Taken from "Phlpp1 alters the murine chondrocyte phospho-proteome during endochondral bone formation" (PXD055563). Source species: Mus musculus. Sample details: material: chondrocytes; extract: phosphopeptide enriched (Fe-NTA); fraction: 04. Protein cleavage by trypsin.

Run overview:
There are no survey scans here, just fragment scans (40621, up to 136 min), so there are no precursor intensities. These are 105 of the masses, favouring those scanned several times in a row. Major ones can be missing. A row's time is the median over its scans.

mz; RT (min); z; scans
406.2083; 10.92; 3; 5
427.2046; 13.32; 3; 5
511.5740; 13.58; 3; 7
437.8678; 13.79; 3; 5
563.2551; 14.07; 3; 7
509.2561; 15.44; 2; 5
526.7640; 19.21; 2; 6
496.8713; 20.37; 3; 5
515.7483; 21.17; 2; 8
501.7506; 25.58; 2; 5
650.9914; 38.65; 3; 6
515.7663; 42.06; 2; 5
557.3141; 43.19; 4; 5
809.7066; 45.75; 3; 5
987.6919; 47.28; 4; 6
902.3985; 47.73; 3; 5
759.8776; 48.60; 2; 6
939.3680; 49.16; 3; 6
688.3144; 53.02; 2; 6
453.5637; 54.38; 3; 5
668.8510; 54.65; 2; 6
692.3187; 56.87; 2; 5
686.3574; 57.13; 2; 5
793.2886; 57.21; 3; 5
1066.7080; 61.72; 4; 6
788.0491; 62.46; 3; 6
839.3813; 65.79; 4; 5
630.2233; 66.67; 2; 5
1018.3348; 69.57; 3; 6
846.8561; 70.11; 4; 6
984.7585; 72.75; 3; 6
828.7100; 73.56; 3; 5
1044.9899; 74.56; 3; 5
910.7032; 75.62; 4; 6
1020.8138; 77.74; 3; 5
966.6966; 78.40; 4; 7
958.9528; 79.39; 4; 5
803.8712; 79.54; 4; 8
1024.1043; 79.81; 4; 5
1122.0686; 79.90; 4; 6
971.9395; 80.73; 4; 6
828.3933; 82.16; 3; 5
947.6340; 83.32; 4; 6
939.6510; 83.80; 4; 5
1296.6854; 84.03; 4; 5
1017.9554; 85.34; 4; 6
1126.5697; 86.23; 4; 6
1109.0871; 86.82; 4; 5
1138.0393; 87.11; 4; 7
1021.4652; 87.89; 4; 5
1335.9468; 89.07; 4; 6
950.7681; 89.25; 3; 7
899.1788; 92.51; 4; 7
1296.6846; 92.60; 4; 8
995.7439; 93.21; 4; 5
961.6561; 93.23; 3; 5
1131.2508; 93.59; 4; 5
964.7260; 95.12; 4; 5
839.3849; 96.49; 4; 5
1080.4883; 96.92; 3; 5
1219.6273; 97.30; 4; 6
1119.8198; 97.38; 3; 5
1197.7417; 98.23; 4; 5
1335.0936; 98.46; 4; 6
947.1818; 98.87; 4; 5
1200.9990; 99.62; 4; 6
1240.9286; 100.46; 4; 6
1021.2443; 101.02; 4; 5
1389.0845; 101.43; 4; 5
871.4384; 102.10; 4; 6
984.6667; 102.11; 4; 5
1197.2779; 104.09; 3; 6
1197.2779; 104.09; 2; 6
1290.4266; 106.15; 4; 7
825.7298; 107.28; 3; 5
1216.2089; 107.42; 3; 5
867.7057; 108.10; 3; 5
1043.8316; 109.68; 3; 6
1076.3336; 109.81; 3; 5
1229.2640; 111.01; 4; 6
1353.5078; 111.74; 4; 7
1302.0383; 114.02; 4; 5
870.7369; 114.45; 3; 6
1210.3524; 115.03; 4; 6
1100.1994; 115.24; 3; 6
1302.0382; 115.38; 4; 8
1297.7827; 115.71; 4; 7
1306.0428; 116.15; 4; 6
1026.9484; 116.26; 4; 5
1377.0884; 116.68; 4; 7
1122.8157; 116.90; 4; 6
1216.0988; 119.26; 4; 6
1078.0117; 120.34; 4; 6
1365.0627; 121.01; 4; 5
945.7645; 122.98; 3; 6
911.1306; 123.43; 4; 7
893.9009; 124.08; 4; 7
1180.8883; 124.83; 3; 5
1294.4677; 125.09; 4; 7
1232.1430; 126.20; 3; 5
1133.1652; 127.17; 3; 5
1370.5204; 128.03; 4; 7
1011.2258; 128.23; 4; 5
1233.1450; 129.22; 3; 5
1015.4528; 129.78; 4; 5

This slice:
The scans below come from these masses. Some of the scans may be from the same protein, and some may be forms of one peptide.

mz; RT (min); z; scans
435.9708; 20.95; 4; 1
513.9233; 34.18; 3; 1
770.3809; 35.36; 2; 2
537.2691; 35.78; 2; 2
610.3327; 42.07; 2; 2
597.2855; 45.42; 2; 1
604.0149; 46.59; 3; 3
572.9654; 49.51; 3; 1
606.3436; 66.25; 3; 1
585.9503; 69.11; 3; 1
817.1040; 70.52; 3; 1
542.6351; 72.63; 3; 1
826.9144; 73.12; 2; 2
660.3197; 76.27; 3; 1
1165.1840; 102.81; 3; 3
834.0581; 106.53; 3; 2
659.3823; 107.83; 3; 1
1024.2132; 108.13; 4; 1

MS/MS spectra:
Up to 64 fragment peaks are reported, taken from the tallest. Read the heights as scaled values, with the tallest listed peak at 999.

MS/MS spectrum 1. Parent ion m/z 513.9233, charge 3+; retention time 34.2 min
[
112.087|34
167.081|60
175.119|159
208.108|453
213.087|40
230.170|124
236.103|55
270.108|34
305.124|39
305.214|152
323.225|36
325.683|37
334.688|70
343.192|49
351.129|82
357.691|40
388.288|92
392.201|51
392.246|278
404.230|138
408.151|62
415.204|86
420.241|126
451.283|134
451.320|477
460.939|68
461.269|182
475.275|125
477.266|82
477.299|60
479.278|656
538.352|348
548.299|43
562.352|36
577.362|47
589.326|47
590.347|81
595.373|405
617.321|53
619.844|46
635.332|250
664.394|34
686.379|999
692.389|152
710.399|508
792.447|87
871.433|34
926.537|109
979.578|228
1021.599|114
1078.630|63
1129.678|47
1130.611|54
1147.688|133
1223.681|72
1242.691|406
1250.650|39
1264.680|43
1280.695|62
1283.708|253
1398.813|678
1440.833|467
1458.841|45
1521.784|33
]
Likeliest peptide: [TMTpro]-SSSS[Phospho]PDGSK[TMTpro]
Match confidence: 85%
Not ruled out: [TMTpro]-SSS[Phospho]SPDGSK[TMTpro] (15%)
Localization is not certain.
Assignments (best match): int(PDG) 270.108, tag ion 305.214, b1 392.246, y5^2 404.230, a2 451.283, y1 451.320, b2-18 461.269, b2 479.278, y2 538.352, b3-18 548.299, y3-18 577.362, y3 595.373, b4-98 635.332, y4-18 692.389, y4 710.399

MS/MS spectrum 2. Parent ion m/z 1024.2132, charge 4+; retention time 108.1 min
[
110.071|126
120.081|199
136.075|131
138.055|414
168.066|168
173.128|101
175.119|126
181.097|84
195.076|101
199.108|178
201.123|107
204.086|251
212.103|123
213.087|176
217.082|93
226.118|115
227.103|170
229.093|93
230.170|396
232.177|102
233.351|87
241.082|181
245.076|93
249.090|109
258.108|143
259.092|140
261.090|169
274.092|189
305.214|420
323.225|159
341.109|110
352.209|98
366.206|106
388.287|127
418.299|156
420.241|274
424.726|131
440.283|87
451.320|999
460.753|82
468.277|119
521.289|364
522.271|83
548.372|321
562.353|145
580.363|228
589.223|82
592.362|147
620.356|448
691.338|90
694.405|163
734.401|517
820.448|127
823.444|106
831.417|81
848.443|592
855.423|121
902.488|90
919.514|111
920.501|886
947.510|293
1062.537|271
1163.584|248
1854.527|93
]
Likeliest peptide: [TMTpro]-DTVNNVDTS[Phospho]SSDFTM[Oxidation]LQEMEEASLEPENEK[TMTpro]
Match confidence: 20%
Not ruled out: [TMTpro]-DTVNNVDTS[Phospho]SSDFTMLQEM[Oxidation]EEASLEPENEK[TMTpro] (20%); [TMTpro]-DTVNNVDTSS[Phospho]SDFTM[Oxidation]LQEMEEASLEPENEK[TMTpro] (15%); [TMTpro]-DTVNNVDTSSS[Phospho]DFTM[Oxidation]LQEMEEASLEPENEK[TMTpro] (15%)
Localization is not certain.
Assignments (best match): immonium F 120.081, int(TV-28) 173.128, int(EP-28) 199.108, int(TV) 201.123, int(DT) 217.082, int(EP) 227.103, int(NN) 229.093, int(EE-18) 241.082, int(TM[Oxidation]) 249.090, int(QE) 258.108, int(EE) 259.092, int(EM) 261.090, tag ion 305.214, b1 420.241, y1 451.320, y5^2 460.753, b2 521.289, y2-18 562.353, y2 580.363, a3 592.362, b3 620.356, y3 694.405, b4 734.401, a5 820.448, y4 823.444, b5-17 831.417, b5 848.443, y12^2 855.423, y5-18 902.488, a6 919.514, y5 920.501, b6 947.510, b7 1062.537, b8 1163.584

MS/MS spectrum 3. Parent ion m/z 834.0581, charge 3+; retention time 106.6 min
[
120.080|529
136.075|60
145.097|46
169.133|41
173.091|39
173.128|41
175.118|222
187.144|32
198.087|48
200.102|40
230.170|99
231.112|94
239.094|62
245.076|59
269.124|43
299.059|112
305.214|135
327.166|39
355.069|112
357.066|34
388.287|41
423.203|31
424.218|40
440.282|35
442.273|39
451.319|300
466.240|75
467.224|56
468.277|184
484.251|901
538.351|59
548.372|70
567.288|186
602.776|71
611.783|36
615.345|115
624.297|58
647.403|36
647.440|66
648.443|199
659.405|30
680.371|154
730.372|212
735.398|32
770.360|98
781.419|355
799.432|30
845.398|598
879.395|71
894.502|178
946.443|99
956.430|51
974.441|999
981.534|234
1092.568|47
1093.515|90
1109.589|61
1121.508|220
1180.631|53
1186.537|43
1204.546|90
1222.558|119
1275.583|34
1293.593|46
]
Likeliest peptide: [TMTpro]-YFDDEFTAQSITIT[Phospho]PPDR
Match confidence: 99%
Assignments: immonium F 120.080, immonium Y 136.075, int(TA-28) 145.097, int(TA) 173.091, y1 175.118, int(AQ) 200.102, int(DE) 245.076, tag ion 305.214, a1 440.282, y4-18 466.240, y4-17 467.224, b1 468.277, y4 484.251, y5-98 567.288, b2 615.345, y6-98 680.371, b3 730.372, y7-98 781.419, b4 845.398, y7 879.395, y8-98 894.502, a5 946.443, b5-18 956.430, b5 974.441, y9-98 981.534, a6 1093.515, y10-98 1109.589, b6 1121.508, y11-98 1180.631, b7-18 1204.546, b7 1222.558, b8-18 1275.583, b8 1293.593

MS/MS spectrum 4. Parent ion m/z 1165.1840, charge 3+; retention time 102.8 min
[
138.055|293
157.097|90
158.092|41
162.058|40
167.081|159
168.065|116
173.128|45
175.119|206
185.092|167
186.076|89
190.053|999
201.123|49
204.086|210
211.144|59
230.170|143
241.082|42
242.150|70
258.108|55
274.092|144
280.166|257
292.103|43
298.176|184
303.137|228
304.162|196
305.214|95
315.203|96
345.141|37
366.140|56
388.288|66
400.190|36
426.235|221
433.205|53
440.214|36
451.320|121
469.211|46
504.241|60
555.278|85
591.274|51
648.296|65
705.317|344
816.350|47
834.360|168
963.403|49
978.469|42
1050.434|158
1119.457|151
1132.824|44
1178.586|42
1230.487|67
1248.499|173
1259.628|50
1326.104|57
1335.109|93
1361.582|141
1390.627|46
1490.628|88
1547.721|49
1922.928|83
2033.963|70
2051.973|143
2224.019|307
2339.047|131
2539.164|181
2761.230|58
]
Likeliest peptide: [Acetyl]-M[Oxidation]LPSLQESLDGDEK[TMTpro]ELES[Phospho]SEEGGSAEER
Match confidence: 98%
Assignments: int(PS-28) 157.097, y1-17 158.092, a1 162.058, int(PS-18) 167.081, int(SL-28) 173.128, y1 175.119, int(PS) 185.092, b1 190.053, int(SL) 201.123, int(LP) 211.144, int(LQ) 242.150, int(QE) 258.108, int(LPS-18) 280.166, int(LPS) 298.176, b2 303.137, y2 304.162, tag ion 305.214, int(QES) 345.141, b3 400.190, int(PSLQ) 426.235, y3 433.205, b4-18 469.211, y4 504.241, int(PSLQE) 555.278, y5 591.274, y6 648.296, y7 705.317, y8-18 816.350, y8 834.360, y9 963.403, y10 1050.434, y11-98 1119.457, y12-98 1248.499, y13-98 1361.582, y14-98 1490.628, y15-98 1922.928, y16-98 2051.973, y18-98 2224.019, y19-98 2339.047, y21-98 2539.164

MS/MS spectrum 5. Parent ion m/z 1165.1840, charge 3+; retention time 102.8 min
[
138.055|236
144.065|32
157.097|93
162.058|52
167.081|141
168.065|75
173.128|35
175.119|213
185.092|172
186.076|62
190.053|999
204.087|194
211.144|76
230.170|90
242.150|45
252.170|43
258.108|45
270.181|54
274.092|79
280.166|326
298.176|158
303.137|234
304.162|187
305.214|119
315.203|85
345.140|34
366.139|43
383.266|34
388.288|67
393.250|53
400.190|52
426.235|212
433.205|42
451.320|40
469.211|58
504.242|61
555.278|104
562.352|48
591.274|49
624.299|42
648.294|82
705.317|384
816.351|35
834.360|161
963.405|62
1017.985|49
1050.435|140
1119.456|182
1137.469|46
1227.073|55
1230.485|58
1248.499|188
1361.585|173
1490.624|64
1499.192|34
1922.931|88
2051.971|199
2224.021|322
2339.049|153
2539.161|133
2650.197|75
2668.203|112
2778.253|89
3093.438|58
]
The same precursor as scan 4 and at about the same time. Shared peaks include that scan's y3, y4, y5, y6, y7, y8, y9 and y10.
Likeliest peptide: [Acetyl]-M[Oxidation]LPSLQESLDGDEK[TMTpro]ELES[Phospho]SEEGGSAEER
Match confidence: 98%
Assignments: int(PS-28) 157.097, a1 162.058, int(PS-18) 167.081, y1 175.119, int(PS) 185.092, b1 190.053, int(LP) 211.144, int(LQ) 242.150, int(QE) 258.108, int(LPS-18) 280.166, int(LPS) 298.176, b2 303.137, y2 304.162, tag ion 305.214, int(QES) 345.140, b3 400.190, int(PSLQ) 426.235, y3 433.205, b4-18 469.211, y4 504.242, int(PSLQE) 555.278, int(EK[TMTpro]) 562.352, y5 591.274, y6 648.294, y7 705.317, y8-18 816.351, y8 834.360, y9 963.405, y10 1050.435, y11-98 1119.456, y12-98 1248.499, y13-98 1361.585, y14-98 1490.624, y15-98 1922.931, y16-98 2051.971, y18-98 2224.021, y19-98 2339.049, y21-98 2539.161, y22-98 2668.203, y26-98 3093.438

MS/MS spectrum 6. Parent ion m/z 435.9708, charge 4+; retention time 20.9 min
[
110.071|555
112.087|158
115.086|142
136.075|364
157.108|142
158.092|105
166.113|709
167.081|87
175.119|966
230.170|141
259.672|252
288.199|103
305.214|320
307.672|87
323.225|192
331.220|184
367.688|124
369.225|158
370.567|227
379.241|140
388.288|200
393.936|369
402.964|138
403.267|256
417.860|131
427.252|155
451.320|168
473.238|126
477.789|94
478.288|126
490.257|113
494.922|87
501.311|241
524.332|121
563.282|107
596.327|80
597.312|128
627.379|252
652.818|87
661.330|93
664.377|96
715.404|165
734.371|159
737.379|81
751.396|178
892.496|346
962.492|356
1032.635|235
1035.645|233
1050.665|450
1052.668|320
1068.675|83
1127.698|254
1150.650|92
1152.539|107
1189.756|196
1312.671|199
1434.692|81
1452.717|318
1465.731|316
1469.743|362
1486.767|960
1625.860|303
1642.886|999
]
Likeliest peptide: [TMTpro]-GRYPNHS[Phospho]VDRR
Match confidence: 99%
Assignments: immonium H 110.071, immonium R-17 112.087, immonium Y 136.075, y1-18 157.108, y1-17 158.092, y2^2 166.113, y1 175.119, b2^2 259.672, tag ion 305.214, y5-98^2 307.672, y2 331.220, b2-17 501.311, y9-98^2 563.282, b3-17 664.377, y6-98 751.396, b5 892.496, y8-98 962.492, b9-98 1312.671

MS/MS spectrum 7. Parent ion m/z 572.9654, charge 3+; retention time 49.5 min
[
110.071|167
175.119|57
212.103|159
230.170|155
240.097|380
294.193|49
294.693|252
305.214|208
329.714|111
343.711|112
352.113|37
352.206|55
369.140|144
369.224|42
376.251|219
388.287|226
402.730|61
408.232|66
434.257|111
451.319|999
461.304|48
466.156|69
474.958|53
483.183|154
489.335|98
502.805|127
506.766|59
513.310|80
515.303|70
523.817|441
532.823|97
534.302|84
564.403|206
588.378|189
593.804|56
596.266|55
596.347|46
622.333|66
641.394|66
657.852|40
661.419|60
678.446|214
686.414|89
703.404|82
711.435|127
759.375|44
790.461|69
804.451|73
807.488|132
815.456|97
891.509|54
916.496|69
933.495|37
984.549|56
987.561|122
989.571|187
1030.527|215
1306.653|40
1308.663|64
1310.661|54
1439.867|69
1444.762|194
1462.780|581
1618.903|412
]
Likeliest peptide: [TMTpro]-ALT[Phospho]NETDHK[TMTpro]
Match confidence: 99%
Assignments: immonium H 110.071, y2^2 294.693, tag ion 305.214, y3^2 352.206, b1 376.251, y4^2 402.730, y1 451.319, int(ETDH) 483.183, b2 489.335, y2 588.378, y8-98^2 622.333, b4-98 686.414, y3 703.404, y4 804.451, b5-98 815.456, b6-98 916.496, y5 933.495

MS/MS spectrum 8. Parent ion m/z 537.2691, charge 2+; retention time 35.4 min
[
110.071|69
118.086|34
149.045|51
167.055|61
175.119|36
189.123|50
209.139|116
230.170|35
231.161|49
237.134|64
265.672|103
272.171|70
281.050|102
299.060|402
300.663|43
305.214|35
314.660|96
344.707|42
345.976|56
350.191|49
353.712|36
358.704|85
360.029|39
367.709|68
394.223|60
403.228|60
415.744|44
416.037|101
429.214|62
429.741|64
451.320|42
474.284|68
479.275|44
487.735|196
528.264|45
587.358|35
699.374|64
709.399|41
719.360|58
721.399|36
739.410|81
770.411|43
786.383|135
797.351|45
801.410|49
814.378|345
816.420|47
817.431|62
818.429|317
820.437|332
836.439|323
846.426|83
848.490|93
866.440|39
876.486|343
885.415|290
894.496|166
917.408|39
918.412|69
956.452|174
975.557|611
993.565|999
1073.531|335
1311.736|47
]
Likeliest peptide: [TMTpro]-RS[Phospho]GEAAV
Match confidence: 99%
Assignments: y1 118.086, y2 189.123, tag ion 305.214, b4-98^2 358.704, b5-98^2 394.223, b6-98^2 429.741, precursor-18^2 528.264, b3-98 587.358, a4 786.383, b4-17 797.351, b4 814.378, b5 885.415, b6 956.452, precursor 1073.531

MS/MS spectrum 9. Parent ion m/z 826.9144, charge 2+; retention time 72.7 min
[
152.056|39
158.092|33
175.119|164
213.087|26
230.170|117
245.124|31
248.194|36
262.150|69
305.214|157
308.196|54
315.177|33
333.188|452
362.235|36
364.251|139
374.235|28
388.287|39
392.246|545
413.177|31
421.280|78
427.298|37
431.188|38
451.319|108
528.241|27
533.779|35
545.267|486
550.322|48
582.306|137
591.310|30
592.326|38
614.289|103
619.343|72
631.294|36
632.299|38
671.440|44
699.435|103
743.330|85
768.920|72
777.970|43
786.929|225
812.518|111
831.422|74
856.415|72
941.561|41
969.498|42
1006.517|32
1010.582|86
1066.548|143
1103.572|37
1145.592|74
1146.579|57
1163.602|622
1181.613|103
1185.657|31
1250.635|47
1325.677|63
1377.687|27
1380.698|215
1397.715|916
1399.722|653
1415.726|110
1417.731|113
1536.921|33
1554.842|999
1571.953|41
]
Likeliest peptide: [TMTpro]-SPPLLES[Phospho]PDASR
Match confidence: 99%
Assignments: y1-17 158.092, y1 175.119, int(PD) 213.087, y2-17 245.124, y2 262.150, tag ion 305.214, int(PPL) 308.196, y3-18 315.177, y3 333.188, a1 364.251, b1 392.246, int(PPLL) 421.280, y4-17 431.188, y5-17 528.241, y10-98^2 533.779, y5 545.267, int(PPLLE) 550.322, y11-98^2 582.306, y6-98 614.289, y11^2 631.294, a4 671.440, b4 699.435, y7-98 743.330, b5 812.518, y8-98 856.415, b6 941.561, y9-98 969.498, b7-98 1010.582, y10-98 1066.548, y11-98 1163.602

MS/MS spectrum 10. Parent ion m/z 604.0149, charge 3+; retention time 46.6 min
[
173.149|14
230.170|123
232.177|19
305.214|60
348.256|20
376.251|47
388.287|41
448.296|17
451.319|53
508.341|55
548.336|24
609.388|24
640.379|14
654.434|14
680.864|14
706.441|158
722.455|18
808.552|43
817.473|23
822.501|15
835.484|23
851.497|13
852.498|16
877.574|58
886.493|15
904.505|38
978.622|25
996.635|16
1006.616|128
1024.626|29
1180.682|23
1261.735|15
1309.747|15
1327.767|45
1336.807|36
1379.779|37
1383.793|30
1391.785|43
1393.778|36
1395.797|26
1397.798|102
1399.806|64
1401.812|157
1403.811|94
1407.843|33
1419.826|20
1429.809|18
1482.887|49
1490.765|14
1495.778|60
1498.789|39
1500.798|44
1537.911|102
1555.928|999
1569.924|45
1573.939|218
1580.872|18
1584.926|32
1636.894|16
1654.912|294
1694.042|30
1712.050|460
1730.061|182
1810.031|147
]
Likeliest peptide: [TMTpro]-AK[TMTpro]S[Phospho]EPTGK[TMTpro]
Match confidence: 99%
Assignments: tag ion 305.214, a1 348.256, b1 376.251, y1 451.319, y2 508.341, y3 609.388, y4 706.441, b2 808.552, y5-18 817.473, y5 835.484, b3-98 877.574, y6-98 904.505, b4-98 1006.616, b7-98 1261.735, y7-98 1336.807, precursor 1810.031

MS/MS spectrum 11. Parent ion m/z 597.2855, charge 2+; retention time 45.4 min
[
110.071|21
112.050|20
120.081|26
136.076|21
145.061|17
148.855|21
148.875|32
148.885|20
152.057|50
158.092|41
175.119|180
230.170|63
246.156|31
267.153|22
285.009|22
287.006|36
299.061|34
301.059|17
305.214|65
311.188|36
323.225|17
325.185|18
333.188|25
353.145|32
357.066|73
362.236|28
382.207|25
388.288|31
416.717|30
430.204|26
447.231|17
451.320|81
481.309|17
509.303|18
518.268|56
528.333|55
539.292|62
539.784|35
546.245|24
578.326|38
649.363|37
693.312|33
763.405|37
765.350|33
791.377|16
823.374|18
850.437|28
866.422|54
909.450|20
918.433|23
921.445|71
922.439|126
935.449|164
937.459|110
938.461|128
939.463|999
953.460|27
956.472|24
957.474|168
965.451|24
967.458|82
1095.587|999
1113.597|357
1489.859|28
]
Likeliest peptide: [TMTpro]-GFS[Phospho]ANSAR
Match confidence: 90%
Assignments: immonium F 120.081, y1-17 158.092, y1 175.119, y2 246.156, tag ion 305.214, y3 333.188, b1 362.236, y4-17 430.204, y4 447.231, a2 481.309, b2 509.303, y5 518.268, b3-98 578.326, b4-98 649.363, b5-98 763.405, b6-98 850.437

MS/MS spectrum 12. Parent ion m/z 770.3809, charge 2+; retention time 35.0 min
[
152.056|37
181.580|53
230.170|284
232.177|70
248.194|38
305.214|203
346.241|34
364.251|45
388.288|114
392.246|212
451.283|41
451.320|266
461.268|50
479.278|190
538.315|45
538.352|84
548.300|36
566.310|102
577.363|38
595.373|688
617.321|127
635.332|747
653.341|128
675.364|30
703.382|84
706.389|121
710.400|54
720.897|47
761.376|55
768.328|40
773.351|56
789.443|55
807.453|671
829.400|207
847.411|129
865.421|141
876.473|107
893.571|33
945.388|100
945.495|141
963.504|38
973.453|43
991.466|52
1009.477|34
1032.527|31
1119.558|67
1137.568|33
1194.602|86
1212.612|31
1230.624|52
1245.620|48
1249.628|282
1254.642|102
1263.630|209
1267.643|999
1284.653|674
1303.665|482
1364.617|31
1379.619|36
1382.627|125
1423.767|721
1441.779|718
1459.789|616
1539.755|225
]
The same neutral mass as scan 1, at another charge. The peaks in common include that scan's b1, b2, y1, y2, y3 and y4.
Likeliest peptide: [TMTpro]-SSSS[Phospho]PDGSK[TMTpro]
Match confidence: 99%
Assignments: tag ion 305.214, a1 364.251, b1 392.246, a2 451.283, y1 451.320, b2-18 461.268, b2 479.278, a3 538.315, y2 538.352, b3-18 548.300, b3 566.310, y3-18 577.363, y3 595.373, b4-98 635.332, y4 710.400, precursor-18^2 761.376, y5-18 789.443, y5 807.453, b6-98 847.411, y6-98 876.473, b6 945.388, y7-98 963.504, b8-98 991.466, precursor 1539.755

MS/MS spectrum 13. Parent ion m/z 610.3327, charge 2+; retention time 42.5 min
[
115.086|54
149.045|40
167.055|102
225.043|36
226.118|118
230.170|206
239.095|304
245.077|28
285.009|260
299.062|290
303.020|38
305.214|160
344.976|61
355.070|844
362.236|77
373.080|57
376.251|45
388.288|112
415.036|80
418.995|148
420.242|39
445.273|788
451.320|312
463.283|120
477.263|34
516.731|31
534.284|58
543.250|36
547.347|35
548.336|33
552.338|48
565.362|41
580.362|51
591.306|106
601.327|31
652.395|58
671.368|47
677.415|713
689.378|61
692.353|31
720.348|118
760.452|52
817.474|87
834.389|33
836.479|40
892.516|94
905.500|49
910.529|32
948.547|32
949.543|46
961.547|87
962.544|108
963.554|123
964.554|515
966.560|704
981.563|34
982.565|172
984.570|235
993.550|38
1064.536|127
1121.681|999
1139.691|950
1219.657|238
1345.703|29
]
Likeliest peptide: unknown

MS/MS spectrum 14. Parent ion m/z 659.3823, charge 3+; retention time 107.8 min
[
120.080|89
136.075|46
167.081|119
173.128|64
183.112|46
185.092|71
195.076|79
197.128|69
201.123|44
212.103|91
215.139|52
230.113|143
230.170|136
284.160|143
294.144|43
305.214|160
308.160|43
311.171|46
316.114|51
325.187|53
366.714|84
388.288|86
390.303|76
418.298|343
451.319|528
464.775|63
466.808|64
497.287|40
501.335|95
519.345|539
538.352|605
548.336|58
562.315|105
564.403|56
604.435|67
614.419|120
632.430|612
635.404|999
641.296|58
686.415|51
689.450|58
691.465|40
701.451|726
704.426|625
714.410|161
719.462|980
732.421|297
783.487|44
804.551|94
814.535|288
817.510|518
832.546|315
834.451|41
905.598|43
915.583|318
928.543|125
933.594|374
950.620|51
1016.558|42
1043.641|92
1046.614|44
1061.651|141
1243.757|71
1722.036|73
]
Likeliest peptide: [TMTpro]-LTISLTQLS[Phospho]PSK[TMTpro]
Match confidence: 99%
Assignments: int(PS-18) 167.081, int(IS-28) 173.128, int(IS-18) 183.112, int(PS) 185.092, int(TI-18) 197.128, int(IS) 201.123, int(TQ-18) 212.103, int(TI) 215.139, int(TQ) 230.113, tag ion 305.214, a1 390.303, b1 418.298, y1 451.319, b2-18 501.335, b2 519.345, y2 538.352, a3 604.435, b3-18 614.419, b3 632.430, y3 635.404, a4 691.465, b4-18 701.451, y4-98 704.426, b4 719.462, a5 804.551, b5-18 814.535, y5-98 817.510, b5 832.546, a6 905.598, b6-18 915.583, b6 933.594, b7-18 1043.641, y7-98 1046.614, b7 1061.651, b9-98 1243.757

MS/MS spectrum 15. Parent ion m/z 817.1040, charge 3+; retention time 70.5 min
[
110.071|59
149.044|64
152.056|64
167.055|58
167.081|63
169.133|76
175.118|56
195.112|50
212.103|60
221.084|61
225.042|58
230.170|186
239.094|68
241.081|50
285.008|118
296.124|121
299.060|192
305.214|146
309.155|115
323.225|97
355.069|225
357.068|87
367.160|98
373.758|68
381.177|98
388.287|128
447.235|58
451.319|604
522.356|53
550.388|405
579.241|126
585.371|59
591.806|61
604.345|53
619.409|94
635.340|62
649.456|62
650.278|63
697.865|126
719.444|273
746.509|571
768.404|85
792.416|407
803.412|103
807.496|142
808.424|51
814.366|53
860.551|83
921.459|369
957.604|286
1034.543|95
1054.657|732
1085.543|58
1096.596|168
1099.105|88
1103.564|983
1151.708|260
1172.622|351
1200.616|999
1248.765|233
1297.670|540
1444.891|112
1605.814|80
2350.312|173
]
Likeliest peptide: [TMTpro]-SREDEIS[Phospho]PPPPNPVVK[TMTpro]
Match confidence: 99%
Assignments: int(PP) 195.112, int(PN) 212.103, tag ion 305.214, int(PPN) 309.155, y4^2 373.758, y1 451.319, y2 550.388, int(PPNPVV) 604.345, y3 649.456, b10-98^2 697.865, y4 746.509, b4 792.416, b12-98^2 803.412, y5 860.551, b5 921.459, y6 957.604, b6 1034.543, y7 1054.657, b7-98 1103.564, y8 1151.708, b8-98 1200.616, y9 1248.765, b9-98 1297.670, b12-98 1605.814

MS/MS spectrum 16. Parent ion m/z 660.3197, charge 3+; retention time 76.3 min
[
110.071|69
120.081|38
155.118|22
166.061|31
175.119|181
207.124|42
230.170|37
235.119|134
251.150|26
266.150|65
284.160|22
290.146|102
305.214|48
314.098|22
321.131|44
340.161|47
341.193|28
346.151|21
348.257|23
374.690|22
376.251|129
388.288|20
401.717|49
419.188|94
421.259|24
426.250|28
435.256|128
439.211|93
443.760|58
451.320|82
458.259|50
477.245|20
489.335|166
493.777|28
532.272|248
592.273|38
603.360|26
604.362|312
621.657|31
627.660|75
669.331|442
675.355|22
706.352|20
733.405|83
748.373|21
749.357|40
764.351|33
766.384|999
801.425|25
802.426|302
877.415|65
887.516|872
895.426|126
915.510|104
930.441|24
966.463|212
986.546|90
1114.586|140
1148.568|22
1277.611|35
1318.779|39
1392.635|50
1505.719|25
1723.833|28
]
Likeliest peptide: [TMTpro]-ALDES[Phospho]LAEPHLEDR
Match confidence: 99%
Assignments: immonium H 110.071, y1 175.119, int(PH-28) 207.124, int(PH) 235.119, int(HL) 251.150, y2 290.146, tag ion 305.214, a1 348.257, y6-18^2 374.690, b1 376.251, y3 419.188, y7-18^2 439.211, int(EPHL) 477.245, b2 489.335, y4 532.272, int(PHLED) 592.273, b3 604.362, precursor-98^3 627.660, y5 669.331, b10-98^2 675.355, b4 733.405, y6-18 748.373, y6-17 749.357, y6 766.384, b5-98 802.426, y7-18 877.415, y7 895.426, b6-98 915.510, y8 966.463, b7-98 986.546, y10-98 1148.568, y11-98 1277.611, y12-98 1392.635, y13-98 1505.719

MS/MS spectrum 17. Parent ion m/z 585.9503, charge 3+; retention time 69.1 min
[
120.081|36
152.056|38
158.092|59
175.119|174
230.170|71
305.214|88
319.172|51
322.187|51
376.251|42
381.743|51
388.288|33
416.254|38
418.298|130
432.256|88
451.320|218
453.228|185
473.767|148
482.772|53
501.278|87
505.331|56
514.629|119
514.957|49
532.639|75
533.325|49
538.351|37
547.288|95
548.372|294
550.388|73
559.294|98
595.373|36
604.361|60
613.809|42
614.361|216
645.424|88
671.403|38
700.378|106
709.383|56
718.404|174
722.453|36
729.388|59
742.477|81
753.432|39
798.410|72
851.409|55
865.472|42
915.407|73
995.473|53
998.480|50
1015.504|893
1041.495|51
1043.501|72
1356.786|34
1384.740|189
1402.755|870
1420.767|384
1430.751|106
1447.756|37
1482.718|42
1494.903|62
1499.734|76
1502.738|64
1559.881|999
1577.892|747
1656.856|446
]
Likeliest peptide: [TMTpro]-LSTRS[Phospho]DLS[Phospho]LGSR
Match confidence: 90%
Assignments: y1-17 158.092, y1 175.119, tag ion 305.214, y3 319.172, b4^2 381.743, b5-98^2 416.254, b1 418.298, y4 432.256, b6-98^2 473.767, y5-98 501.278, b2 505.331, b8-98^2 613.809, y6-98 614.361, y7-98 729.388

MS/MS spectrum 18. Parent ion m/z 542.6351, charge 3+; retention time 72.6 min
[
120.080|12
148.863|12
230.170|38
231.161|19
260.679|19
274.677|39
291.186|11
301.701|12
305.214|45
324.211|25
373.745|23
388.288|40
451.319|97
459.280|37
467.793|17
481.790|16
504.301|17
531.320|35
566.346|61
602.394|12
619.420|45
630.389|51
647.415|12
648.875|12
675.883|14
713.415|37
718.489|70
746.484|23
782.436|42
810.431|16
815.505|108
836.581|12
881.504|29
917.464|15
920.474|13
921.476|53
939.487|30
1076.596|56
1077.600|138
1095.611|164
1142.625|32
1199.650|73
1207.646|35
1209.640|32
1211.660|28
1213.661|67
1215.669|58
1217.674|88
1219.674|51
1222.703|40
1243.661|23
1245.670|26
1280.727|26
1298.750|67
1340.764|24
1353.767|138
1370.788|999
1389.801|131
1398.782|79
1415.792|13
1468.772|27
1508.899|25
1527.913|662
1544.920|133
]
Likeliest peptide: [TMTpro]-RSVVS[Phospho]FDK[TMTpro]
Match confidence: 99%
Assignments: immonium F 120.080, b1^2 231.161, b2^2 274.677, tag ion 305.214, b3^2 324.211, b4^2 373.745, y1 451.319, b6-98^2 481.790, b2-17 531.320, y2 566.346, a3 619.420, b3-17 630.389, b3 647.415, y3 713.415, a4 718.489, b4 746.484, y4-98 782.436, b5-98 815.505, y5-98 881.504, b7-98 1077.600

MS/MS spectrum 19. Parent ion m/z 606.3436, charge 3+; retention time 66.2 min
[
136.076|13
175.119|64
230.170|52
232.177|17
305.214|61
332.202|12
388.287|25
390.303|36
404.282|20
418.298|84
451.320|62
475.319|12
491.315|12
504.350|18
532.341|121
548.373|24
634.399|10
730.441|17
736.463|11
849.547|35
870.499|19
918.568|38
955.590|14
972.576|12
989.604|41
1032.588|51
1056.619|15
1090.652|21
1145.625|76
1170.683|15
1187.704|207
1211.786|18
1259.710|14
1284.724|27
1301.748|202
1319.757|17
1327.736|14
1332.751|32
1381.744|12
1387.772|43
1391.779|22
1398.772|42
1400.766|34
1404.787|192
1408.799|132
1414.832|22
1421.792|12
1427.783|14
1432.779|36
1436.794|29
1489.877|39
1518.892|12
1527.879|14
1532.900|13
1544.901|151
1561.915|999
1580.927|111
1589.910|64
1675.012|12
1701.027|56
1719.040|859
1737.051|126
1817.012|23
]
Likeliest peptide: [TMTpro]-INPTAS[Phospho]LK[TMTpro]ER
Match confidence: 99%
Assignments: y1 175.119, tag ion 305.214, a1 390.303, b1 418.298, a2 504.350, b2 532.341, b4 730.441, y3 736.463, y4 849.547, b6-98 870.499, y5-98 918.568, y6-98 989.604, y7-98 1090.652, y8-98 1187.704, y9-98 1301.748, precursor 1817.012

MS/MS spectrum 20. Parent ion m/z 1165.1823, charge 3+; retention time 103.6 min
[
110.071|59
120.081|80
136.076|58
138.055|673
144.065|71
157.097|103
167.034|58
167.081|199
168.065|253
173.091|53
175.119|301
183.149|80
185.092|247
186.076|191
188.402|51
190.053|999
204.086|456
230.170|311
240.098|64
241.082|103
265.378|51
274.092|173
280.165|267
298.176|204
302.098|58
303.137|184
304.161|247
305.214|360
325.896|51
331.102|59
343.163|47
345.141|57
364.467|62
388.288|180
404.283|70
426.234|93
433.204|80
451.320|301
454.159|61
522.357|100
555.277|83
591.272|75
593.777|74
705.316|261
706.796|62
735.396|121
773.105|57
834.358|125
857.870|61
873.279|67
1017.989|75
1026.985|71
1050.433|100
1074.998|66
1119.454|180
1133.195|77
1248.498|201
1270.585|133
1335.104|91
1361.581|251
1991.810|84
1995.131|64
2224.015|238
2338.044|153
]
Same precursor as scan 4. Recurring here: that scan's b2, y1, y2, y3, y5, y7, y8 and y10.
Likeliest peptide: [Acetyl]-M[Oxidation]LPSLQESLDGDEK[TMTpro]ELES[Phospho]SEEGGSAEER
Match confidence: 85%
Assignments: y1 175.119, b1 190.053, int(LPS-18) 280.165, int(LPS) 298.176, int(GDE) 302.098, b2 303.137, y2 304.161, tag ion 305.214, int(QES) 345.141, int(PSLQ) 426.234, y3 433.204, int(PSLQE) 555.277, y5 591.272, y7 705.316, y8 834.358, b15^2 1017.989, y10 1050.433, y11-98 1119.454, y12-98 1248.498, y13-98 1361.581, y18-98 2224.015

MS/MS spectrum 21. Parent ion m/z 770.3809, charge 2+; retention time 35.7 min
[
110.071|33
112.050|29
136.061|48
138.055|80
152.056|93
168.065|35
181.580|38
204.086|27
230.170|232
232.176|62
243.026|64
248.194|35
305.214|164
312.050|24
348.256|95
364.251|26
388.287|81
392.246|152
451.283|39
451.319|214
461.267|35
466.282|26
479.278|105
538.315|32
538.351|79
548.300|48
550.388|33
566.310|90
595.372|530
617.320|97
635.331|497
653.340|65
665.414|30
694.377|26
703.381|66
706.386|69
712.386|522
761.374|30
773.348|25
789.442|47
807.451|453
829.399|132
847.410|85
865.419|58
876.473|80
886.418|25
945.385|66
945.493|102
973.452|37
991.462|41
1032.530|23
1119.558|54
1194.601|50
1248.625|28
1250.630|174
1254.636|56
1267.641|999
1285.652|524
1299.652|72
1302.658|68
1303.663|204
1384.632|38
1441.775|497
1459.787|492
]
The same precursor as scan 12. Recurring here: that scan's b1, b2, b3, b6, y1, y2, y3 and y5.
Likeliest peptide: [TMTpro]-SSSS[Phospho]PDGSK[TMTpro]
Match confidence: 99%
Assignments: tag ion 305.214, a1 364.251, b1 392.246, a2 451.283, y1 451.319, b2-18 461.267, b2 479.278, a3 538.315, y2 538.351, b3-18 548.300, b3 566.310, y3 595.372, b4-98 635.331, precursor-18^2 761.374, y5-18 789.442, y5 807.451, b6-98 847.410, y6-98 876.473, b6 945.385, b8-98 991.462

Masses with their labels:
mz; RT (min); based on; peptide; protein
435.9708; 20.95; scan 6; [TMTpro]-GRYPNHS[Phospho]VDRR; Safb
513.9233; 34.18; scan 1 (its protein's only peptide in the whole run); [TMTpro]-SSSS[Phospho]PDGSK[TMTpro] (site uncertain); Rnaseh1 (rests on one peptide)
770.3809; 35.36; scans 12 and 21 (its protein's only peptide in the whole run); [TMTpro]-SSSS[Phospho]PDGSK[TMTpro]; Rnaseh1 (rests on one peptide)
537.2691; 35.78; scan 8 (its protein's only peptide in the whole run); [TMTpro]-RS[Phospho]GEAAV; Pfkm (rests on one peptide)
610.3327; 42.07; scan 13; not assigned; -
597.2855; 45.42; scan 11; [TMTpro]-GFS[Phospho]ANSAR; KRT6A of Homo sapiens (or a close relative), a contaminant
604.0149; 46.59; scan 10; [TMTpro]-AK[TMTpro]S[Phospho]EPTGK[TMTpro]; Safb
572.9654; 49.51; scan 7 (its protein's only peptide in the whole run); [TMTpro]-ALT[Phospho]NETDHK[TMTpro]; Kif13a (rests on one peptide)
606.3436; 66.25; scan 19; [TMTpro]-INPTAS[Phospho]LK[TMTpro]ER; Fmn1
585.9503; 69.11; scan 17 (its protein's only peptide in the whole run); [TMTpro]-LSTRS[Phospho]DLS[Phospho]LGSR; Snx18 (rests on one peptide)
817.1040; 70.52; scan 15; [TMTpro]-SREDEIS[Phospho]PPPPNPVVK[TMTpro]; Prkar1a
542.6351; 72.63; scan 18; [TMTpro]-RSVVS[Phospho]FDK[TMTpro]; Safb
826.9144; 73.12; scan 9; [TMTpro]-SPPLLES[Phospho]PDASR; Snx17
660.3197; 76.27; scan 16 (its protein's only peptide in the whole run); [TMTpro]-ALDES[Phospho]LAEPHLEDR; Pml (rests on one peptide)
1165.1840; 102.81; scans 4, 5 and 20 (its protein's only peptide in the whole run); [Acetyl]-M[Oxidation]LPSLQESLDGDEK[TMTpro]ELES[Phospho]SEEGGSAEER; Protein Njmu-R1 (Q9CYI0) (rests on one peptide)
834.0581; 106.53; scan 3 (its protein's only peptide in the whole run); [TMTpro]-YFDDEFTAQSITIT[Phospho]PPDR; Akt2 (rests on one peptide)
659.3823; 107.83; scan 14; [TMTpro]-LTISLTQLS[Phospho]PSK[TMTpro]; Fmn1
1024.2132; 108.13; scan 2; [TMTpro]-DTVNNVDTS[Phospho]SSDFTM[Oxidation]LQEMEEASLEPENEK[TMTpro] (only a guess); Safb, if the peptide is right

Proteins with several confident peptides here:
- Scans 6, 10 and 18: 3 peptides of Scaffold attachment factor B1 (Safb, D3YXK2). These scans cover residues 504-511, 622-629 and 777-787 of its 937 residues. Scan 2 may belong here too.
- Scans 14 and 19: 2 peptides of Formin-1 (Fmn1, Q05860). These scans cover residues 834-845 and 1446-1455 of its 1466 residues.